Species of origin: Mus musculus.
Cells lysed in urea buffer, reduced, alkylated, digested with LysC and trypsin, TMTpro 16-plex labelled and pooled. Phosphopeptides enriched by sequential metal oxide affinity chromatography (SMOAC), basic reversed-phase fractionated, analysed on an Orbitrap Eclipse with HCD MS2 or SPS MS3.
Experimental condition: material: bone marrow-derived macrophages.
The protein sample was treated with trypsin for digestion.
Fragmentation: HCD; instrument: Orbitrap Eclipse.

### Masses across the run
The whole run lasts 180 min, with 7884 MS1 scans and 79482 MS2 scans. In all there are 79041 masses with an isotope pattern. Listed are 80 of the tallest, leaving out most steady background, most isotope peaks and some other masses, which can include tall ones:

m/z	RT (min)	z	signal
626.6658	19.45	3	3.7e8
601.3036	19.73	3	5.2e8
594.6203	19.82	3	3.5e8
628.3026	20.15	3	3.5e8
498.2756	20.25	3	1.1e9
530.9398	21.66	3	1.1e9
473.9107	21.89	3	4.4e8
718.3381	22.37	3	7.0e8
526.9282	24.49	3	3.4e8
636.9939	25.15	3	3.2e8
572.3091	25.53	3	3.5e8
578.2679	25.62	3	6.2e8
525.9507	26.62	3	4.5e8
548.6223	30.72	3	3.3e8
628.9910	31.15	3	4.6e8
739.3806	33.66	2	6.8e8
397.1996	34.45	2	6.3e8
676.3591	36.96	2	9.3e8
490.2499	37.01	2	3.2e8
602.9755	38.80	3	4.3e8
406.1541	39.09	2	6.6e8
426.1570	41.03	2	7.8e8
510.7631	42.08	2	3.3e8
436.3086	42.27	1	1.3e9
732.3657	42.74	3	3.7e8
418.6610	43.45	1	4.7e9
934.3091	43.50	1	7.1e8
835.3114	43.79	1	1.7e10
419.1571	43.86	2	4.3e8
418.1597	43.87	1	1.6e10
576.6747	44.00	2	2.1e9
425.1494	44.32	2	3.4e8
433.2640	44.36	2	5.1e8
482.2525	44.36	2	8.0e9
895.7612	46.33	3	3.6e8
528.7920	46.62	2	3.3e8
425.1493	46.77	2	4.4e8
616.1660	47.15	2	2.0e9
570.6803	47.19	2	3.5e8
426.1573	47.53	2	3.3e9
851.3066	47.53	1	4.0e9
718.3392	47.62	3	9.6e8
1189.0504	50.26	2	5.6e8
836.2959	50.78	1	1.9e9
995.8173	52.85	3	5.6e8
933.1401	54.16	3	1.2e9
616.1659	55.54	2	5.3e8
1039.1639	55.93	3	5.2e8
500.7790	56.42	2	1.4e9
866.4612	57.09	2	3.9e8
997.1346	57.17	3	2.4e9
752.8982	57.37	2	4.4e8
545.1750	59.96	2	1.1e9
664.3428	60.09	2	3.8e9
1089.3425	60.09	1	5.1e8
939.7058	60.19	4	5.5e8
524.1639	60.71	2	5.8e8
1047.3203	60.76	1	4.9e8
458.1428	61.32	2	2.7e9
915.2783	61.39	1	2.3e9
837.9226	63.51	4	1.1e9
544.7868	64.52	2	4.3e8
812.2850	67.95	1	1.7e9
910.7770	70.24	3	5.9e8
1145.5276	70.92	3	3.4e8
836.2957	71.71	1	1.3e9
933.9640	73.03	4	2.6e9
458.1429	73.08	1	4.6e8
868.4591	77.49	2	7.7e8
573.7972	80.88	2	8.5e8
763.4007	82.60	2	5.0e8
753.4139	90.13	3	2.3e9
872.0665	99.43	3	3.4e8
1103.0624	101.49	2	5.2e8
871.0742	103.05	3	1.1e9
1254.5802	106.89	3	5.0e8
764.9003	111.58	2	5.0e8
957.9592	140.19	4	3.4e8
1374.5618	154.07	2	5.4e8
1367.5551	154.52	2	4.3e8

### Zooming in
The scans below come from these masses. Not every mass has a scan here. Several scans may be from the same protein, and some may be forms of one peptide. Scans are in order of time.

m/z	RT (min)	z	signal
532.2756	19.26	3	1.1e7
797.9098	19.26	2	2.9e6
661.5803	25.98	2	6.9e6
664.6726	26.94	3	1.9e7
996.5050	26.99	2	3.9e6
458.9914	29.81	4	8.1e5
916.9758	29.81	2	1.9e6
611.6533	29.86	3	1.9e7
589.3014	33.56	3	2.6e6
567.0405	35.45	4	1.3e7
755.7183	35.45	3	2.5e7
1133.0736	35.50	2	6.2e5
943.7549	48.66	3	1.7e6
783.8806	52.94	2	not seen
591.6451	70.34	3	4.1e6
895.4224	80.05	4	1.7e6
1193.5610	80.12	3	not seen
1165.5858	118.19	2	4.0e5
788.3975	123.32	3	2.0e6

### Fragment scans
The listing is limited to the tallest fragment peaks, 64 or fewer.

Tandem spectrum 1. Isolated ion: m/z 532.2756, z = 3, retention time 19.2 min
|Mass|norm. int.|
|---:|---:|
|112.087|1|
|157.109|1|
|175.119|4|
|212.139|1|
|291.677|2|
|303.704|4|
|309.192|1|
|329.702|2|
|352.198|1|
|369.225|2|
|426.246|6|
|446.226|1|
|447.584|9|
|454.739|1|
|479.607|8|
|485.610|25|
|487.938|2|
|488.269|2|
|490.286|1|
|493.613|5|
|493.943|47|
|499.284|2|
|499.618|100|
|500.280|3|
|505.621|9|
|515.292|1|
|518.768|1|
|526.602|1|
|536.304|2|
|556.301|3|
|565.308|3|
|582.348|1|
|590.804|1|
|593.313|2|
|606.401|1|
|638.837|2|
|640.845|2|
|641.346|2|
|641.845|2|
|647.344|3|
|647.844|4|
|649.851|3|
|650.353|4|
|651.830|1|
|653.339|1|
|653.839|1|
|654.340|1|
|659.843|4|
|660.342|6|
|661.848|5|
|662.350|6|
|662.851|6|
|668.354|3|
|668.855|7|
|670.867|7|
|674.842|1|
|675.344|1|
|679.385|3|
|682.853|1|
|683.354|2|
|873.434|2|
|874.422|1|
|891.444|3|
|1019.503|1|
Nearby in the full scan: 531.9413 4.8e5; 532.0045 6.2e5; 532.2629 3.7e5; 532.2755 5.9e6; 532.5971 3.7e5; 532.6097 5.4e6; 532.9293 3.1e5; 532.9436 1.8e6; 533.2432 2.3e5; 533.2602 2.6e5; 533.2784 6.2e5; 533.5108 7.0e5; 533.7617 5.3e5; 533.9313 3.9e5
Ion assignments:
m/z 175.119: y1 +R
m/z 369.225: y3 +PP
m/z 426.246: y4 +G
m/z 582.348: y5 +R
m/z 291.677: y5 2+
m/z 157.109: y1-H2O
m/z 352.198: y3-NH3
m/z 454.739: y8-H3PO4 2+
m/z 518.768: y10-H3PO4 2+
m/z 329.702: b4-H3PO4 2+
m/z 536.304: b7-H3PO4 2+
m/z 499.618: prec-H3PO4 3+
m/z 526.602: prec-NH3 3+
m/z 112.087: imm. R-NH3
Ranking:
  (+304.21)-RAGS(+79.97)QERGPPR (0.99)
Source protein: YLP motif-containing protein 1 (Ylpm1, D3YWX2)

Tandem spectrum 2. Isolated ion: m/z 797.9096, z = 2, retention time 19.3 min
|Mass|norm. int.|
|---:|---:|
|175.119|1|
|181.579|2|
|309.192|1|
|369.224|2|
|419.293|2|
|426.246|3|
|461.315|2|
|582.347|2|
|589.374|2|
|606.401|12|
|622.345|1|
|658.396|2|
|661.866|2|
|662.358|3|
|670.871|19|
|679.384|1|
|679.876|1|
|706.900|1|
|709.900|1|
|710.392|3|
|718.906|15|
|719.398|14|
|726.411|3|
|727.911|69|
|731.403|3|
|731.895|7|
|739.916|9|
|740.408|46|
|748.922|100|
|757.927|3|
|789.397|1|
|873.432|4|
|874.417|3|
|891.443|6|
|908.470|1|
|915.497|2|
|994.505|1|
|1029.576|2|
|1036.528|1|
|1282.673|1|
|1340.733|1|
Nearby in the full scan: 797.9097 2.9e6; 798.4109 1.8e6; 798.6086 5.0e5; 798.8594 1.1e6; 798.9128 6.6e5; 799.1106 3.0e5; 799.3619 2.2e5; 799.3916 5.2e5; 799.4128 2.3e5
Same neutral mass as scan 1, in a different charge state and at about the same time. Shared peaks include that scan's y1, y3, y4 and y5.
Ion assignments:
m/z 175.119: y1 +R
m/z 369.224: y3 +PP
m/z 426.246: y4 +G
m/z 582.347: y5 +R
m/z 461.315: b1 +(+304.21)-R
m/z 589.374: b3 +AG
m/z 908.470: y8-H3PO4
m/z 1036.528: y10-H3PO4
m/z 658.396: b4-H3PO4
m/z 915.497: b6-H3PO4
m/z 661.866: b10-H3PO4 2+
m/z 748.922: prec-H3PO4 2+
m/z 789.397: prec-NH3 2+
Ranking:
  (+304.21)-RAGS(+79.97)QERGPPR (0.99)
Source protein: YLP motif-containing protein 1 (Ylpm1, D3YWX2)

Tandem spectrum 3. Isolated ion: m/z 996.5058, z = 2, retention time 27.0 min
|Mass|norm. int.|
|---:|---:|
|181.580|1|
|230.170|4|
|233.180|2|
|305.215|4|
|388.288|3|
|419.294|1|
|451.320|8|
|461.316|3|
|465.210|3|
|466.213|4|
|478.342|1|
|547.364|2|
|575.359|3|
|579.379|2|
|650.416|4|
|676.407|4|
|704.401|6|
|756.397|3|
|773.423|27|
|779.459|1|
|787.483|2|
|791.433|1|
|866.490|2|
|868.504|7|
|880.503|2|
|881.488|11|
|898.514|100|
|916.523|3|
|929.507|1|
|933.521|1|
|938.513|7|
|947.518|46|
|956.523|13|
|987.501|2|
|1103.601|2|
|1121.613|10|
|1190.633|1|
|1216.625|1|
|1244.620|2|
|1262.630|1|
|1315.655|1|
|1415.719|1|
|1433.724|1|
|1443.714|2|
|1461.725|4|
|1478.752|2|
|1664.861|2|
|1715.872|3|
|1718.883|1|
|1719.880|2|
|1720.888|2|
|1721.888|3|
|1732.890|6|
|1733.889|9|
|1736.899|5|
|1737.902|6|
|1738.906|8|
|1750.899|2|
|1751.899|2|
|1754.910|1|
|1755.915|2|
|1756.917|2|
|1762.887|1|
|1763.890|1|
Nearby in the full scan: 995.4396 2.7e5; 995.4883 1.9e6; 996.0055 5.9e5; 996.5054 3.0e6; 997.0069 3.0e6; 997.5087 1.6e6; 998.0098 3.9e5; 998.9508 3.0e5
Ion assignments:
m/z 451.320: y1 +K(+304.21)
m/z 579.379: y2 +Q
m/z 650.416: y3 +A
m/z 779.459: y4 +E
m/z 866.490: y5 +S
m/z 1121.613: y8 +PGT
m/z 461.316: b1 +(+304.21)-R
m/z 575.359: b2 +N
m/z 704.401: b3 +E
m/z 1103.601: y8-H2O
m/z 1190.633: y9-H3PO4
m/z 1433.724: y11-H3PO4
m/z 773.423: b4-H3PO4
m/z 1244.620: b9-H3PO4
m/z 1315.655: b10-H3PO4
m/z 1443.714: b11-H3PO4
m/z 547.364: a2
m/z 676.407: a3
m/z 947.518: prec-H3PO4 2+
m/z 987.501: prec-H2O 2+
m/z 305.215: cleaved tag
Ranking:
  (+304.21)-RNES(+79.97)PGTSEAQK(+304.21) (0.95)
Source protein: 5'-3' exoribonuclease 1 (Xrn1, P97789)

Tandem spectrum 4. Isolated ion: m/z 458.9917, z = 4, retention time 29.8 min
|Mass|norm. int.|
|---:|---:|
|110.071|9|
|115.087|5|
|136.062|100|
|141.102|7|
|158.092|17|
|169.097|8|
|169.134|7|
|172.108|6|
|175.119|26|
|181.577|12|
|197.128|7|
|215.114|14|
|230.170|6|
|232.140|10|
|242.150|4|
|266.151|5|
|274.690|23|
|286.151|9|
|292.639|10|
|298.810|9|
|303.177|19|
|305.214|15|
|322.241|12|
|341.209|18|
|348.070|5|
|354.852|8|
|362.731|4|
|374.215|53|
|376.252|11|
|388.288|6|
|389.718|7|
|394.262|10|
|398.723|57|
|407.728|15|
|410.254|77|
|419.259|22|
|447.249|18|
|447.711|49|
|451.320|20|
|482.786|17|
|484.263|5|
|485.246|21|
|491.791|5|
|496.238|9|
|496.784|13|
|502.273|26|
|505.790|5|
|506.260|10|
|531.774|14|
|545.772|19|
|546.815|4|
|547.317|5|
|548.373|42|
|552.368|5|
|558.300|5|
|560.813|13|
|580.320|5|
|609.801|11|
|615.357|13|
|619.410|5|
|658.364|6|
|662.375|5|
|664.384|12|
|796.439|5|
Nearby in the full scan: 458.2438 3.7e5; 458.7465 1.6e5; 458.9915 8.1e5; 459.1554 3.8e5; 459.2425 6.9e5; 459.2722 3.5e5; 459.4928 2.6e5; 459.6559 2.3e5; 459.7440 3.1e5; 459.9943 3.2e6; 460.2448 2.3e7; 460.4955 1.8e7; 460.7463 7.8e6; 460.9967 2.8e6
Ion assignments:
m/z 175.119: y1 +R
m/z 232.140: y2 +G
m/z 303.177: y3 +A
m/z 374.215: y4 +A
m/z 502.273: y5 +Q
m/z 615.357: y6 +L
m/z 447.711: b4 2+
m/z 298.810: b4 3+
m/z 496.238: b5 2+ +P
m/z 545.772: b6 2+ +V
m/z 609.801: b7 2+ +Q
m/z 158.092: y1-NH3
m/z 215.114: y2-NH3
m/z 286.151: y3-NH3
m/z 485.246: y5-NH3
m/z 341.209: b3-H3PO4 2+
m/z 796.439: b4-H3PO4
m/z 398.723: b4-H3PO4 2+
m/z 447.249: b5-H3PO4 2+
m/z 496.784: b6-H3PO4 2+
m/z 560.813: b7-H3PO4 2+
m/z 169.134: internal PV-CO
m/z 197.128: internal PV
m/z 242.150: internal QL
m/z 110.071: imm. H
m/z 305.214: cleaved tag
Ranking:
  (+304.21)-RHT(+79.97)DPVQLQAAGR (0.99)
Source protein: GRB2-related adaptor protein 2 (Grap2, O89100)

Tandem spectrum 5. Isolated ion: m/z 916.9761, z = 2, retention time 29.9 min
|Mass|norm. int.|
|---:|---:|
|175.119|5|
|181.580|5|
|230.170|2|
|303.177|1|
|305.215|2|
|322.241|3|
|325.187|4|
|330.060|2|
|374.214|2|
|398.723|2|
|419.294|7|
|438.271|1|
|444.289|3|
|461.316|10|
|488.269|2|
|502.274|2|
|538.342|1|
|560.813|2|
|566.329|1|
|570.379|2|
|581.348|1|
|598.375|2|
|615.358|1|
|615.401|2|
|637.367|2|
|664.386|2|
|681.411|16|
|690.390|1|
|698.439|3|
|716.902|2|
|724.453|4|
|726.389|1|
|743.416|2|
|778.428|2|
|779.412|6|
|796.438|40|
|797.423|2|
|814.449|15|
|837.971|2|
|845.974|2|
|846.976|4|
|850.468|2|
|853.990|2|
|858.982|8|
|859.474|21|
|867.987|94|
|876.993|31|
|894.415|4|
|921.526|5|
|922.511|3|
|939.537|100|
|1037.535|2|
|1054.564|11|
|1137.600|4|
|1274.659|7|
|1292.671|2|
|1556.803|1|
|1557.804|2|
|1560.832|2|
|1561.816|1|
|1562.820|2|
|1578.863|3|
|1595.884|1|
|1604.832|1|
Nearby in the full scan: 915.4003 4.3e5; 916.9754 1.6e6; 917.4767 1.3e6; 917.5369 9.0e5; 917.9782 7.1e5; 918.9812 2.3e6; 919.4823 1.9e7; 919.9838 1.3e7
Same neutral mass as scan 4, at another charge and at about the same time. The peaks in common include scan 4's y1, y3, y4, y5 and y6.
Ion assignments:
m/z 175.119: y1 +R
m/z 303.177: y3 +AG
m/z 374.214: y4 +A
m/z 502.274: y5 +Q
m/z 615.358: y6 +L
m/z 743.416: y7 +Q
m/z 939.537: y9 +PV
m/z 1054.564: y10 +D
m/z 461.316: b1 +(+304.21)-R
m/z 598.375: b2 +H
m/z 894.415: b4 +T(+79.97)D
m/z 726.389: y7-NH3
m/z 922.511: y9-NH3
m/z 1037.535: y10-NH3
m/z 1137.600: y11-H3PO4
m/z 1274.659: y12-H3PO4
m/z 581.348: b2-NH3
m/z 681.411: b3-H3PO4
m/z 796.438: b4-H3PO4
m/z 560.813: b7-H3PO4 2+
m/z 716.902: b10-H3PO4 2+
m/z 570.379: a2
m/z 867.987: prec-H3PO4 2+
m/z 325.187: internal PVQ
m/z 438.271: internal PVQL
m/z 566.329: internal PVQLQ
m/z 637.367: internal PVQLQA
m/z 305.215: cleaved tag
Ranking:
  (+304.21)-RHT(+79.97)DPVQLQAAGR (0.99)
Source protein: GRB2-related adaptor protein 2 (Grap2, O89100)

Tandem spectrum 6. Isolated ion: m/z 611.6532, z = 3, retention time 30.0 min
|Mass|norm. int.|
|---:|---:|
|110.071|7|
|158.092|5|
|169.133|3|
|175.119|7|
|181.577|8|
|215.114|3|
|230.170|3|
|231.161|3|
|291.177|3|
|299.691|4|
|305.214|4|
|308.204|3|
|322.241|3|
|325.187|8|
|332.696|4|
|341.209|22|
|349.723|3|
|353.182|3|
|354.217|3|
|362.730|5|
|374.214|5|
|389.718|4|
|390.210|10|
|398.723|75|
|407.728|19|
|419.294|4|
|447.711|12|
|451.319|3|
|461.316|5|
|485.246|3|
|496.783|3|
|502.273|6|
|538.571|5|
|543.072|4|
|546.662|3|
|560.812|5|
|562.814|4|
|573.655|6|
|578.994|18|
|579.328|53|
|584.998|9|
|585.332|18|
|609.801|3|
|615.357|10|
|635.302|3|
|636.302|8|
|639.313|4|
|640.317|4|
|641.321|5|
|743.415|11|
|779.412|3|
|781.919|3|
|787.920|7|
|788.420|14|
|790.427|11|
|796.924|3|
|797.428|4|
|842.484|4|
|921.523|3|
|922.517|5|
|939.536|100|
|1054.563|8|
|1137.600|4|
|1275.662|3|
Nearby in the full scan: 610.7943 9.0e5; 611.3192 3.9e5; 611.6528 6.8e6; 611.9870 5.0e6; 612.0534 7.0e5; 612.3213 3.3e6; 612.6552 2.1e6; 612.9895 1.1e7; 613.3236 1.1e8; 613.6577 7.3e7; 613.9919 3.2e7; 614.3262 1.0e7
The same neutral mass as scan 4, at another charge and at about the same time. Shared peaks include that scan's b4 2+, b7 2+, y1, y4, y5 and y6.
Ion assignments:
m/z 175.119: y1 +R
m/z 374.214: y4 +AAG
m/z 502.273: y5 +Q
m/z 615.357: y6 +L
m/z 743.415: y7 +Q
m/z 842.484: y8 +V
m/z 939.536: y9 +P
m/z 1054.563: y10 +D
m/z 461.316: b1 +(+304.21)-R
m/z 231.161: b1 2+
m/z 299.691: b2 2+ +H
m/z 447.711: b4 2+ +T(+79.97)D
m/z 609.801: b7 2+ +PVQ
m/z 158.092: y1-NH3
m/z 215.114: y2-NH3
m/z 485.246: y5-NH3
m/z 922.517: y9-NH3
m/z 1137.600: y11-H3PO4
m/z 291.177: b2-NH3 2+
m/z 341.209: b3-H3PO4 2+
m/z 398.723: b4-H3PO4 2+
m/z 496.783: b6-H3PO4 2+
m/z 560.812: b7-H3PO4 2+
m/z 578.994: prec-H3PO4 3+
m/z 325.187: internal PVQ
m/z 110.071: imm. H
m/z 305.214: cleaved tag
Ranking:
  (+304.21)-RHT(+79.97)DPVQLQAAGR (0.99)
Source protein: GRB2-related adaptor protein 2 (Grap2, O89100)

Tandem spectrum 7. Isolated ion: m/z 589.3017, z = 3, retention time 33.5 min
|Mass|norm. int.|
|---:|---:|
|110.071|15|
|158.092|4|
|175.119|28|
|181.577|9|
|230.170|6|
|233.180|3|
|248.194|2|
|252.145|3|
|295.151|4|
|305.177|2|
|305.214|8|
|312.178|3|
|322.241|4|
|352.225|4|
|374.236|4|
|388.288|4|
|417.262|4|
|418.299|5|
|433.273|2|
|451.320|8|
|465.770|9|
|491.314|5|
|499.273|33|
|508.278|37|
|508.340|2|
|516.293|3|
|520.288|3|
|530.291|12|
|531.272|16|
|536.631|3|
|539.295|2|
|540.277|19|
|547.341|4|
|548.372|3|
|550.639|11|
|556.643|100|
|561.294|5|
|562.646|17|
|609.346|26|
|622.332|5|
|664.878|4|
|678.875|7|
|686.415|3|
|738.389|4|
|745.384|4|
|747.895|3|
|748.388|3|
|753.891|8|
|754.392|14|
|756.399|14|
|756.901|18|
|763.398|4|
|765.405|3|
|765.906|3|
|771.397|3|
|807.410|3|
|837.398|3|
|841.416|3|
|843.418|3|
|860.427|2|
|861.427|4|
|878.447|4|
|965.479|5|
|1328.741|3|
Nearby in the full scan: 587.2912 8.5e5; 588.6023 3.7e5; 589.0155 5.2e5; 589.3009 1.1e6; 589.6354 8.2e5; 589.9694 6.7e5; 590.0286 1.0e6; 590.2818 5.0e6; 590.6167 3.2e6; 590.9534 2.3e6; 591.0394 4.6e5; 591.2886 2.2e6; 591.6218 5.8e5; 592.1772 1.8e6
Ion assignments:
m/z 175.119: y1 +R
m/z 312.178: y2 +H
m/z 609.346: y5 +PSL
m/z 305.177: y5 2+
m/z 738.389: y6 +E
m/z 418.299: b1 +(+304.21)-I
m/z 547.341: b2 +E
m/z 352.225: b3 2+ +R
m/z 158.092: y1-NH3
m/z 295.151: y2-NH3
m/z 807.410: y7-H3PO4
m/z 878.447: y8-H3PO4
m/z 965.479: y9-H3PO4
m/z 561.294: y10-H3PO4 2+
m/z 686.415: b3-NH3
m/z 465.770: b6-H3PO4 2+
m/z 530.291: b7-H3PO4 2+
m/z 622.332: b9-H3PO4 2+
m/z 678.875: b10-H3PO4 2+
m/z 556.643: prec-H3PO4 3+
m/z 110.071: imm. H
m/z 305.214: cleaved tag
Ranking:
  (+304.21)-IERSAS(+79.97)EPSLHR (0.95)
  (+304.21)-IERS(+79.97)ASEPSLHR (0.05)
Source protein: Serine/threonine-protein kinase A-Raf (Araf, P04627)

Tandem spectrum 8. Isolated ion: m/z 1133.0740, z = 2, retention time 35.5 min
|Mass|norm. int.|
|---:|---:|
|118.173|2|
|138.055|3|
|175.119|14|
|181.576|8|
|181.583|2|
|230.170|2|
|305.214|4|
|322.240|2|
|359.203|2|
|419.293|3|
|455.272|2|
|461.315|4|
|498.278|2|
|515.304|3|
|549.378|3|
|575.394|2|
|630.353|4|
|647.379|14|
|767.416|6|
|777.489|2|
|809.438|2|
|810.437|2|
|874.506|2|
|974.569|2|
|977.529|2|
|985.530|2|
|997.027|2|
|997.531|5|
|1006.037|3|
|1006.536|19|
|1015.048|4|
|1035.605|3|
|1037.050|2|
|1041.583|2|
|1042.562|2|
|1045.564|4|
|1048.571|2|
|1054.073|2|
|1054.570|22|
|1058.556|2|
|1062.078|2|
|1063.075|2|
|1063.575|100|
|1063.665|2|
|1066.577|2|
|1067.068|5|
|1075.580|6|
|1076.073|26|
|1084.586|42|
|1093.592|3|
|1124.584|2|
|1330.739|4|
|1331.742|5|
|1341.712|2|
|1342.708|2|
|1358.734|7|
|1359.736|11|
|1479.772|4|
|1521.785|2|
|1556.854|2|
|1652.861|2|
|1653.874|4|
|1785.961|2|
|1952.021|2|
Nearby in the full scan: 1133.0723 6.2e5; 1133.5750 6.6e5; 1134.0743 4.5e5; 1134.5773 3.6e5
Ion assignments:
m/z 175.119: y1 +R
m/z 515.304: y4 +PSR
m/z 461.315: b1 +(+304.21)-R
m/z 647.379: b3 +AD
m/z 874.506: b5 +LN
m/z 1358.734: b10
m/z 498.278: y4-NH3
m/z 809.438: y7-H3PO4
m/z 630.353: b3-NH3
m/z 985.530: b6-NH3
m/z 1041.583: b7-H2O
m/z 1042.562: b7-NH3
m/z 1341.712: b10-NH3
m/z 1652.861: b13-H3PO4
m/z 997.027: b16-H3PO4 2+
m/z 1330.739: a10
m/z 305.214: cleaved tag
m/z 1331.742: a10 iso1
m/z 1342.708: b10-NH3 iso1
m/z 1359.736: b10 iso1
Ranking:
  (+304.21)-RADLNQGIGEPQS(+79.97)PSRR (0.90)
Source protein: EF-hand domain-containing protein D2 (Efhd2, Q9D8Y0)

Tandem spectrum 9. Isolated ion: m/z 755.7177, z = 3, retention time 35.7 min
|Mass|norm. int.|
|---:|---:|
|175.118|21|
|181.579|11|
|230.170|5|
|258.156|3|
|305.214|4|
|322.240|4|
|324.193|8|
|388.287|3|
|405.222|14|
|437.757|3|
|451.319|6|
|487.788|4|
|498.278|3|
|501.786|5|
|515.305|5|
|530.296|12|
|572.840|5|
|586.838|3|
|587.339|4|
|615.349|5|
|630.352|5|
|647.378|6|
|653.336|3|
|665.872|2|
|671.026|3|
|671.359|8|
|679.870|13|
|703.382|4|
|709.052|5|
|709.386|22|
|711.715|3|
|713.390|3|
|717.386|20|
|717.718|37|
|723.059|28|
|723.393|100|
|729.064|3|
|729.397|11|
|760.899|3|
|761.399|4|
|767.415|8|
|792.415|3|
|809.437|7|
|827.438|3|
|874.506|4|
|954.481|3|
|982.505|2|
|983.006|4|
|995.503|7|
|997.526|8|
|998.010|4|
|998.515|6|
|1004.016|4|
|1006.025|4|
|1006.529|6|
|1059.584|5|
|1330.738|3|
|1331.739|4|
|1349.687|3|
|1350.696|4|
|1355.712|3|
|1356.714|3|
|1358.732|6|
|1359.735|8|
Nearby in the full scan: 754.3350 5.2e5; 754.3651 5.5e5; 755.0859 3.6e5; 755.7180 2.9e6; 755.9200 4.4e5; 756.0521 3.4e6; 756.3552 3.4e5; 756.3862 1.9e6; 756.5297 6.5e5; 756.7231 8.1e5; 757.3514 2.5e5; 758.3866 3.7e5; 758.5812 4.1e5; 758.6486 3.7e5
The same neutral mass as scan 8, in a different charge state and at about the same time. Shared peaks include that scan's b3, b5, b10, y1 and y4.
Ion assignments:
m/z 175.118: y1 +R
m/z 515.305: y4 +PSR
m/z 258.156: y4 2+
m/z 647.378: b3 +(+304.21)-RAD
m/z 324.193: b3 2+
m/z 874.506: b5 +LN
m/z 437.757: b5 2+
m/z 501.786: b6 2+ +Q
m/z 1059.584: b7 +G
m/z 530.296: b7 2+
m/z 586.838: b8 2+ +I
m/z 615.349: b9 2+ +G
m/z 1358.732: b10 +E
m/z 679.870: b10 2+
m/z 498.278: y4-NH3
m/z 809.437: y7-H3PO4
m/z 405.222: y7-H3PO4 2+
m/z 995.503: y9-H3PO4
m/z 760.899: y14-H3PO4 2+
m/z 630.352: b3-NH3
m/z 671.359: b10-NH3 2+
m/z 1330.738: a10
m/z 723.059: prec-H3PO4 3+
m/z 305.214: cleaved tag
m/z 587.339: b8 2+ iso1
m/z 761.399: y14-H3PO4 2+ iso1
m/z 1331.739: a10 iso1
m/z 1359.735: b10 iso1
Ranking:
  (+304.21)-RADLNQGIGEPQS(+79.97)PSRR (0.99)
Source protein: EF-hand domain-containing protein D2 (Efhd2, Q9D8Y0)

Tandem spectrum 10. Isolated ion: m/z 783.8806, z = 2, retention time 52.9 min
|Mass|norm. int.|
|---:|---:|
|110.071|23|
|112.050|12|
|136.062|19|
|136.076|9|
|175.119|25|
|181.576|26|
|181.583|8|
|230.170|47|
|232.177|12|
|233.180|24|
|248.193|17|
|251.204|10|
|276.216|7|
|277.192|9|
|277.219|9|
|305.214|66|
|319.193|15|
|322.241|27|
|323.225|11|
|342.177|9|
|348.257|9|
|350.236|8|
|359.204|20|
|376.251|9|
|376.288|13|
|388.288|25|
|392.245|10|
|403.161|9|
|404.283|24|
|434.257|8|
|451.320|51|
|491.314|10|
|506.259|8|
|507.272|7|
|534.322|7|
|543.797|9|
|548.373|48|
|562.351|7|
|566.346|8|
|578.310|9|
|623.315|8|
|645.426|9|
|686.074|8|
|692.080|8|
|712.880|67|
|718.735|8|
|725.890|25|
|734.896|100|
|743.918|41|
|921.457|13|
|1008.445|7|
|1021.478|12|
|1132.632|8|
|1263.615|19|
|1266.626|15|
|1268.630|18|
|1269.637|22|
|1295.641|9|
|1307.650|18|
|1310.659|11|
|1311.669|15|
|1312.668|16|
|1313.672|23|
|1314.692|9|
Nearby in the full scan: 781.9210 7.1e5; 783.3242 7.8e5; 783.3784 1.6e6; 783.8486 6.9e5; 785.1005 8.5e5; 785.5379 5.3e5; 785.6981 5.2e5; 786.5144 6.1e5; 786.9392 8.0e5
Ion assignments: none
Ranking: no reliable match

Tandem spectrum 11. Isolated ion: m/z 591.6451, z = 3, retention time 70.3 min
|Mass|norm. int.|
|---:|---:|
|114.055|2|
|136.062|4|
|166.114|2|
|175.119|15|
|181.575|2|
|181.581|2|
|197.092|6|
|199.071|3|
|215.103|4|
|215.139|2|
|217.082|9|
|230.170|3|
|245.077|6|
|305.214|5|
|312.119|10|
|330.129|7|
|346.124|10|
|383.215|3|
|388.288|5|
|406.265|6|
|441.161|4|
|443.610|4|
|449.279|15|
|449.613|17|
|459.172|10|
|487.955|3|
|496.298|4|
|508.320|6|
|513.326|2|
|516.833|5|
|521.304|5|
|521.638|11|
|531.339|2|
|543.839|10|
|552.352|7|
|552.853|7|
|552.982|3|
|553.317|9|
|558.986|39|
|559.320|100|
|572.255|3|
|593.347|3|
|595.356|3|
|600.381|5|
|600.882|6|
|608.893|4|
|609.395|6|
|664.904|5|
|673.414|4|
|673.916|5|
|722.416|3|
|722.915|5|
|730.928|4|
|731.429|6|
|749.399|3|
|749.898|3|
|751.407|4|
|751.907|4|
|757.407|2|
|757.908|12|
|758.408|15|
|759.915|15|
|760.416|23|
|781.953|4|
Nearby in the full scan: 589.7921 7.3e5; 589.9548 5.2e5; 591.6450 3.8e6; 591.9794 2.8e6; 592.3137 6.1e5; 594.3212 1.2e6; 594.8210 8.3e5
Ion assignments:
m/z 175.119: y1 +R
m/z 166.114: y2 2+ +R
m/z 114.055: b1 +(+42.01)-A
m/z 215.103: b2 +T
m/z 330.129: b3 +D
m/z 459.172: b4 +E
m/z 572.255: b5 +L
m/z 513.326: y4-H3PO4
m/z 516.833: y6-H3PO4 2+
m/z 552.352: y7-H3PO4 2+
m/z 608.893: y8-H3PO4 2+
m/z 673.414: y9-H3PO4 2+
m/z 730.928: y10-H3PO4 2+
m/z 197.092: b2-H2O
m/z 312.119: b3-H2O
m/z 441.161: b4-H2O
m/z 558.986: prec-H3PO4 3+
m/z 346.124: internal TDE
m/z 305.214: cleaved tag
m/z 552.853: y7-H3PO4 2+ iso1
m/z 609.395: y8-H3PO4 2+ iso1
m/z 673.916: y9-H3PO4 2+ iso1
m/z 731.429: y10-H3PO4 2+ iso1
Ranking:
  (+42.01)-ATDELASK(+304.21)LS(+79.97)RR (0.50)
  (+42.01)-ATDELAS(+79.97)K(+304.21)LSRR (0.50)
Source protein: EF-hand domain-containing protein D2 (Efhd2, Q9D8Y0)

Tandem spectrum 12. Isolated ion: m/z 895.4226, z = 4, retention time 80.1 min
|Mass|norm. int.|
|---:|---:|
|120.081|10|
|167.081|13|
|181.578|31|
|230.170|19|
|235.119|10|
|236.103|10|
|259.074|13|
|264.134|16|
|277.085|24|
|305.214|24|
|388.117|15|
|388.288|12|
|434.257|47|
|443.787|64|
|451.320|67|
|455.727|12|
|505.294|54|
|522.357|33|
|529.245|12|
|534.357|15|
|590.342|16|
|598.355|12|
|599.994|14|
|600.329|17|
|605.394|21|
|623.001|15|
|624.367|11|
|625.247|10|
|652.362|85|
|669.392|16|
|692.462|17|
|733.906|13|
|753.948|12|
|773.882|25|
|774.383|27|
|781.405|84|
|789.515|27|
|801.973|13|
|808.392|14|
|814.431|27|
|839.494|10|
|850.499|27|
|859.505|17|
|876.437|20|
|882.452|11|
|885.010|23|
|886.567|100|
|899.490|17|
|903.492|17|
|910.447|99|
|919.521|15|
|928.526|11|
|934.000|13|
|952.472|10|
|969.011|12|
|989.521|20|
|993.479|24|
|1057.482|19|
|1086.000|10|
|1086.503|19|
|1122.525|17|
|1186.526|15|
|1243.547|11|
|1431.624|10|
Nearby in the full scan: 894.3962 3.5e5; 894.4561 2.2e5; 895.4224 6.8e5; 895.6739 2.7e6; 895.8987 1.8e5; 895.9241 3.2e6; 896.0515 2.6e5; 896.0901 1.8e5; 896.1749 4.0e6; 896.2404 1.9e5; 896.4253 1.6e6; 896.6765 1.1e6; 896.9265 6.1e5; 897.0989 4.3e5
Ion assignments:
m/z 451.320: y1 +K(+304.21)
m/z 598.355: y2 +M(+15.99)
m/z 669.392: y3 +A
m/z 903.492: y5 +SF
m/z 434.257: b1 +(+304.21)-E
m/z 876.437: b5
m/z 989.521: b6 +L
m/z 773.882: b11 2+
m/z 1086.000: b17 2+
m/z 534.357: y2-CH4SO
m/z 605.394: y3-CH4SO
m/z 652.362: y3-NH3
m/z 839.494: y5-CH4SO
m/z 625.247: internal PPDEAD
m/z 120.081: imm. F
m/z 305.214: cleaved tag
m/z 774.383: b11 2+ iso1
m/z 1086.503: b17 2+ iso1
Ranking:
  (+304.21)-ENEAQLPHHGEPPDEADLS(+79.97)PQSFAM(+15.99)K(+304.21) (0.90)
Source protein: 5'-3' exoribonuclease 1 (Xrn1, P97789)

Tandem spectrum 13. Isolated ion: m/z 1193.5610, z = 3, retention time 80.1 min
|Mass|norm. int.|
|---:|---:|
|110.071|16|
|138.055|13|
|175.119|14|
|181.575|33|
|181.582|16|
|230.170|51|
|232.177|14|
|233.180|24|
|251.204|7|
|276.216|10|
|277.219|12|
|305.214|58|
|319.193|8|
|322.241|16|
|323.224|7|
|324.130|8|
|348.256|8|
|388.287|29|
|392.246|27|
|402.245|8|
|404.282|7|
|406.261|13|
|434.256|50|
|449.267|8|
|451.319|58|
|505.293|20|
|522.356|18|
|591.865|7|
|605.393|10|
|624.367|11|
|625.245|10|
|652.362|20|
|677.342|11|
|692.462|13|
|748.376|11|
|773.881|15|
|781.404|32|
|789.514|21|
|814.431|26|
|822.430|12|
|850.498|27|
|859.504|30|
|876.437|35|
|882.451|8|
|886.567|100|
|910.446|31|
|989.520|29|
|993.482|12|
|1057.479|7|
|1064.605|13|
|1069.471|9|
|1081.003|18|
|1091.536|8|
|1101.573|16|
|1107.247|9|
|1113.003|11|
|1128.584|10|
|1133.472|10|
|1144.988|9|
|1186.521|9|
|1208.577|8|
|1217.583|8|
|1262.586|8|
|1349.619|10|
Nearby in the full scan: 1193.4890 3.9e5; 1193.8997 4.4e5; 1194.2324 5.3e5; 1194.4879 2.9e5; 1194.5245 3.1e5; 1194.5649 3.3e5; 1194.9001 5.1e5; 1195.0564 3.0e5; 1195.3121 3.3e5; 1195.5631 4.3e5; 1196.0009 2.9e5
The same neutral mass as scan 12, in a different charge state and at about the same time. Recurring here: scan 12's b1, b5, b6, b11 2+ and y1.
Ion assignments:
m/z 451.319: y1 +K(+304.21)
m/z 434.256: b1 +(+304.21)-E
m/z 677.342: b3 +NE
m/z 748.376: b4 +A
m/z 876.437: b5 +Q
m/z 989.520: b6 +L
m/z 773.881: b11 2+
m/z 605.393: y3-CH4SO
m/z 652.362: y3-NH3
m/z 1064.605: y7-CH4SO
m/z 406.261: a1
m/z 324.130: internal HGE
m/z 625.245: internal PPDEAD
m/z 110.071: imm. H
m/z 305.214: cleaved tag
Ranking:
  (+304.21)-ENEAQLPHHGEPPDEADLS(+79.97)PQSFAM(+15.99)K(+304.21) (0.70)
  (+304.21)-ENEAQLPHHGEPPDEADLSPQS(+79.97)FAM(+15.99)K(+304.21) (0.20)
Source protein: 5'-3' exoribonuclease 1 (Xrn1, P97789)

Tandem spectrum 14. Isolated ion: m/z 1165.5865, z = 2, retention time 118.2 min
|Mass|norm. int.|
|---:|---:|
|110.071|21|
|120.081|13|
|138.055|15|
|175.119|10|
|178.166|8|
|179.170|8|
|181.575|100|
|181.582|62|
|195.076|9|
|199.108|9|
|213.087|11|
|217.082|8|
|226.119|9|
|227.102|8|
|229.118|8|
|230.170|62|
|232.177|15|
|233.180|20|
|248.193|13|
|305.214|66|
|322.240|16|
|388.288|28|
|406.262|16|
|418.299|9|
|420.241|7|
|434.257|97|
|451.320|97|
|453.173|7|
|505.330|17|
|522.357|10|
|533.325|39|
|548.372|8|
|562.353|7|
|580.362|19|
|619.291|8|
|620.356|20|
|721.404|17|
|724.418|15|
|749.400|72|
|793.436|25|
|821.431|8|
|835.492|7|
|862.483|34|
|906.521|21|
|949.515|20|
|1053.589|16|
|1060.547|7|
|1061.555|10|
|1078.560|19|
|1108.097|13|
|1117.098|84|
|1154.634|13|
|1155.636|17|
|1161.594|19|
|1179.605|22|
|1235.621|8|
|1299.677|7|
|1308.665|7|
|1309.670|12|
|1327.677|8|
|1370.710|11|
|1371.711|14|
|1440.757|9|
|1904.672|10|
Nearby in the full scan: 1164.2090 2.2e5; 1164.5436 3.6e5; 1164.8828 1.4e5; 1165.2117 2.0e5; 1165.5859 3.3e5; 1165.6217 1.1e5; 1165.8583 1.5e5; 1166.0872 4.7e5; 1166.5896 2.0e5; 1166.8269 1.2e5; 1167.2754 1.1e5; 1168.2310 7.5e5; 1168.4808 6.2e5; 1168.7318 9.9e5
Ion assignments:
m/z 451.320: y1 +K(+304.21)
m/z 580.362: y2 +E
m/z 724.418: y4 +GS
m/z 434.257: b1 +(+304.21)-E
m/z 533.325: b2 +V
m/z 620.356: b3 +S
m/z 749.400: b4 +E
m/z 862.483: b5 +L
m/z 949.515: b6 +S
m/z 1078.560: b7 +E
m/z 1179.605: b8 +T
m/z 562.353: y2-H2O
m/z 793.436: y5-H3PO4
m/z 906.521: y6-H3PO4
m/z 1053.589: y7-H3PO4
m/z 1154.634: y8-H3PO4
m/z 1370.710: y10-H3PO4
m/z 1060.547: b7-H2O
m/z 1161.594: b8-H2O
m/z 1308.665: b9-H2O
m/z 406.262: a1
m/z 505.330: a2
m/z 721.404: a4
m/z 217.082: internal SE
m/z 120.081: imm. F
m/z 305.214: cleaved tag
m/z 1155.636: y8-H3PO4 iso1
m/z 1371.711: y10-H3PO4 iso1
Ranking:
  (+304.21)-EVSELSETFIS(+79.97)GSEK(+304.21) (0.98)
Source protein: GRIP and coiled-coil domain-containing protein 2 (Gcc2, Q8CHG3)

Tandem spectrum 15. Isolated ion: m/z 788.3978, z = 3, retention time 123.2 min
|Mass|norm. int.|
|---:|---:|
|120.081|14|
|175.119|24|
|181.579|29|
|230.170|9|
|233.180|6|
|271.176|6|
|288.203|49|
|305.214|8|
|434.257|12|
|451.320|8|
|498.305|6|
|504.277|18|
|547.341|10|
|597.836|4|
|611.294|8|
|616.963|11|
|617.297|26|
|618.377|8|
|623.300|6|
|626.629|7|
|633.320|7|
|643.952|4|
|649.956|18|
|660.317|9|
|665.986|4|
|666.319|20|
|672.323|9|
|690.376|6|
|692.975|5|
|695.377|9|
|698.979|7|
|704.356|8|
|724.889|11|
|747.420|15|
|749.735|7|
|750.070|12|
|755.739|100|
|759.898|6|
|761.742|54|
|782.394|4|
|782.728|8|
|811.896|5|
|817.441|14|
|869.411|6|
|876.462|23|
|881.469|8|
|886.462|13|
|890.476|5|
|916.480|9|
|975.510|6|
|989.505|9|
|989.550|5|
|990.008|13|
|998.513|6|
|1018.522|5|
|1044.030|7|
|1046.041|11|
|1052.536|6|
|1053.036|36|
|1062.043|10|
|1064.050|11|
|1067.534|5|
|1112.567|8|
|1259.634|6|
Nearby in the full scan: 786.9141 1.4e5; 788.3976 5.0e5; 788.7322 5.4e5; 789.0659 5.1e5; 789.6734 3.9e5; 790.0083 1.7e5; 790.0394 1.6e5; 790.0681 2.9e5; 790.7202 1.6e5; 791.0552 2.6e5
Ion assignments:
m/z 175.119: y1 +R
m/z 288.203: y2 +L
m/z 504.277: y4 +SE
m/z 633.320: y5 +E
m/z 704.356: y6 +A
m/z 817.441: y7 +L
m/z 434.257: b1 +(+304.21)-E
m/z 547.341: b2 +I
m/z 618.377: b3 +A
m/z 747.420: b4 +E
m/z 876.462: b5 +E
m/z 989.550: b6 +L
m/z 690.376: b9 2+ +FSR
m/z 271.176: y2-NH3
m/z 886.462: y8-H3PO4
m/z 695.377: y12-H3PO4 2+
m/z 759.898: y13-H3PO4 2+
m/z 916.480: y16-H3PO4 2+
m/z 724.889: b10-H3PO4 2+
m/z 881.469: b13-H3PO4 2+
m/z 989.505: b15-H3PO4 2+
m/z 1046.041: b16-H3PO4 2+
m/z 755.739: prec-H3PO4 3+
m/z 782.394: prec-H2O 3+
m/z 782.728: prec-NH3 3+
m/z 120.081: imm. F
m/z 305.214: cleaved tag
m/z 990.008: b15-H3PO4 2+ iso1
Ranking:
  (+304.21)-EIAEELFSRS(+79.97)LAESELR (0.98)
Source protein: AMP deaminase 2 (Ampd2, Q9DBT5)

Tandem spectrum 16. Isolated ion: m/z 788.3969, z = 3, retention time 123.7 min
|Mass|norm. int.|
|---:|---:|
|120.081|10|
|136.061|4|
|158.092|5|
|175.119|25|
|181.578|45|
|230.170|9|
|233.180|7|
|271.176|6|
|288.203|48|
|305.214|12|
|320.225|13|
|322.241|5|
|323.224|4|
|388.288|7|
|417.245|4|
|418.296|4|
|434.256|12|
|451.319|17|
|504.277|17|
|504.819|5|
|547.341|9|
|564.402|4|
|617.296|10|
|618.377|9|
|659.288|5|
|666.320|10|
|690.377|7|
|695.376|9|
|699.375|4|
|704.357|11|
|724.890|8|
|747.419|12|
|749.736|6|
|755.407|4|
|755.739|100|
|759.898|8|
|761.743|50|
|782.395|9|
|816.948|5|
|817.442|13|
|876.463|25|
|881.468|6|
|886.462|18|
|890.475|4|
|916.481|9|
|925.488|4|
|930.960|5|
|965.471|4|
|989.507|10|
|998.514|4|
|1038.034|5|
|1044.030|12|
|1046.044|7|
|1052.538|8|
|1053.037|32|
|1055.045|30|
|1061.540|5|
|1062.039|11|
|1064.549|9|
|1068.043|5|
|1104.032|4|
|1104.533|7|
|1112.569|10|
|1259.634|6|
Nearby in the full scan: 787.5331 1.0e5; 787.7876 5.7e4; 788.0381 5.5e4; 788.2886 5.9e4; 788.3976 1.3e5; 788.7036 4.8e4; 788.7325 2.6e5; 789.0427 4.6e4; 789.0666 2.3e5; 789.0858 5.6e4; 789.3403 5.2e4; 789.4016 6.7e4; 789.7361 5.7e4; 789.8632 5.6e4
The same precursor as scan 15 and at about the same time. Shared peaks include that scan's b4, b5, b9 2+, y1, y2, y4, y6 and y7.
Ion assignments:
m/z 175.119: y1 +R
m/z 288.203: y2 +L
m/z 417.245: y3 +E
m/z 504.277: y4 +S
m/z 704.357: y6 +AE
m/z 817.442: y7 +L
m/z 965.471: y16 2+
m/z 434.256: b1 +(+304.21)-E
m/z 547.341: b2 +I
m/z 618.377: b3 +A
m/z 747.419: b4 +E
m/z 876.463: b5 +E
m/z 690.377: b9 2+
m/z 158.092: y1-NH3
m/z 271.176: y2-NH3
m/z 886.462: y8-H3PO4
m/z 695.376: y12-H3PO4 2+
m/z 759.898: y13-H3PO4 2+
m/z 916.481: y16-H3PO4 2+
m/z 724.890: b10-H3PO4 2+
m/z 816.948: b12-H3PO4 2+
m/z 881.468: b13-H3PO4 2+
m/z 989.507: b15-H3PO4 2+
m/z 1046.044: b16-H3PO4 2+
m/z 755.739: prec-H3PO4 3+
m/z 782.395: prec-H2O 3+
m/z 120.081: imm. F
m/z 305.214: cleaved tag
Ranking:
  (+304.21)-EIAEELFSRS(+79.97)LAESELR (0.98)
Source protein: AMP deaminase 2 (Ampd2, Q9DBT5)

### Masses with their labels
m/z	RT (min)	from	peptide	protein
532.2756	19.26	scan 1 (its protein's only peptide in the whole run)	(+304.21)-RAGS(+79.97)QERGPPR	Ylpm1 (rests on one peptide)
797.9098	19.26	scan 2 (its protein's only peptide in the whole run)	(+304.21)-RAGS(+79.97)QERGPPR	Ylpm1 (rests on one peptide)
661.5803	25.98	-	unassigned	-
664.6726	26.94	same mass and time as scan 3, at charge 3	(+304.21)-RNES(+79.97)PGTSEAQK(+304.21)	Xrn1
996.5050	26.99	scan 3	(+304.21)-RNES(+79.97)PGTSEAQK(+304.21)	Xrn1
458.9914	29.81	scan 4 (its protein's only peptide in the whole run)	(+304.21)-RHT(+79.97)DPVQLQAAGR	Grap2 (rests on one peptide)
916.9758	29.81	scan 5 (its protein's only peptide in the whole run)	(+304.21)-RHT(+79.97)DPVQLQAAGR	Grap2 (rests on one peptide)
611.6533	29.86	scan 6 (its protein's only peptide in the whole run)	(+304.21)-RHT(+79.97)DPVQLQAAGR	Grap2 (rests on one peptide)
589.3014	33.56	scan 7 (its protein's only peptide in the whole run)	(+304.21)-IERSAS(+79.97)EPSLHR (site uncertain)	Araf (rests on one peptide)
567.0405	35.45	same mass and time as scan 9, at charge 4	(+304.21)-RADLNQGIGEPQS(+79.97)PSRR	Efhd2
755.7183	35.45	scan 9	(+304.21)-RADLNQGIGEPQS(+79.97)PSRR	Efhd2
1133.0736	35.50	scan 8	(+304.21)-RADLNQGIGEPQS(+79.97)PSRR	Efhd2
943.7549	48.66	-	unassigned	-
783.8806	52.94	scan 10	unassigned	-
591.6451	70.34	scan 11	(+42.01)-ATDELASK(+304.21)LS(+79.97)RR (site uncertain)	Efhd2
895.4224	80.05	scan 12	(+304.21)-ENEAQLPHHGEPPDEADLS(+79.97)PQSFAM(+15.99)K(+304.21)	Xrn1
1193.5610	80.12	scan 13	(+304.21)-ENEAQLPHHGEPPDEADLS(+79.97)PQSFAM(+15.99)K(+304.21) (site uncertain)	Xrn1
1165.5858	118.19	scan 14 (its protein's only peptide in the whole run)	(+304.21)-EVSELSETFIS(+79.97)GSEK(+304.21)	Gcc2 (rests on one peptide)
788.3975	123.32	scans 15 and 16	(+304.21)-EIAEELFSRS(+79.97)LAESELR	Ampd2

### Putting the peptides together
- Scans 3, 12 and 13: 2 peptides of 5'-3' exoribonuclease 1 (Xrn1, P97789). These scans cover residues 1325-1336 and 1364-1389 of its 1719 residues.
- Scans 8, 9 and 11: 2 peptides of EF-hand domain-containing protein D2 (Efhd2, Q9D8Y0). These scans cover residues 2-13 and 62-78 of its 240 residues.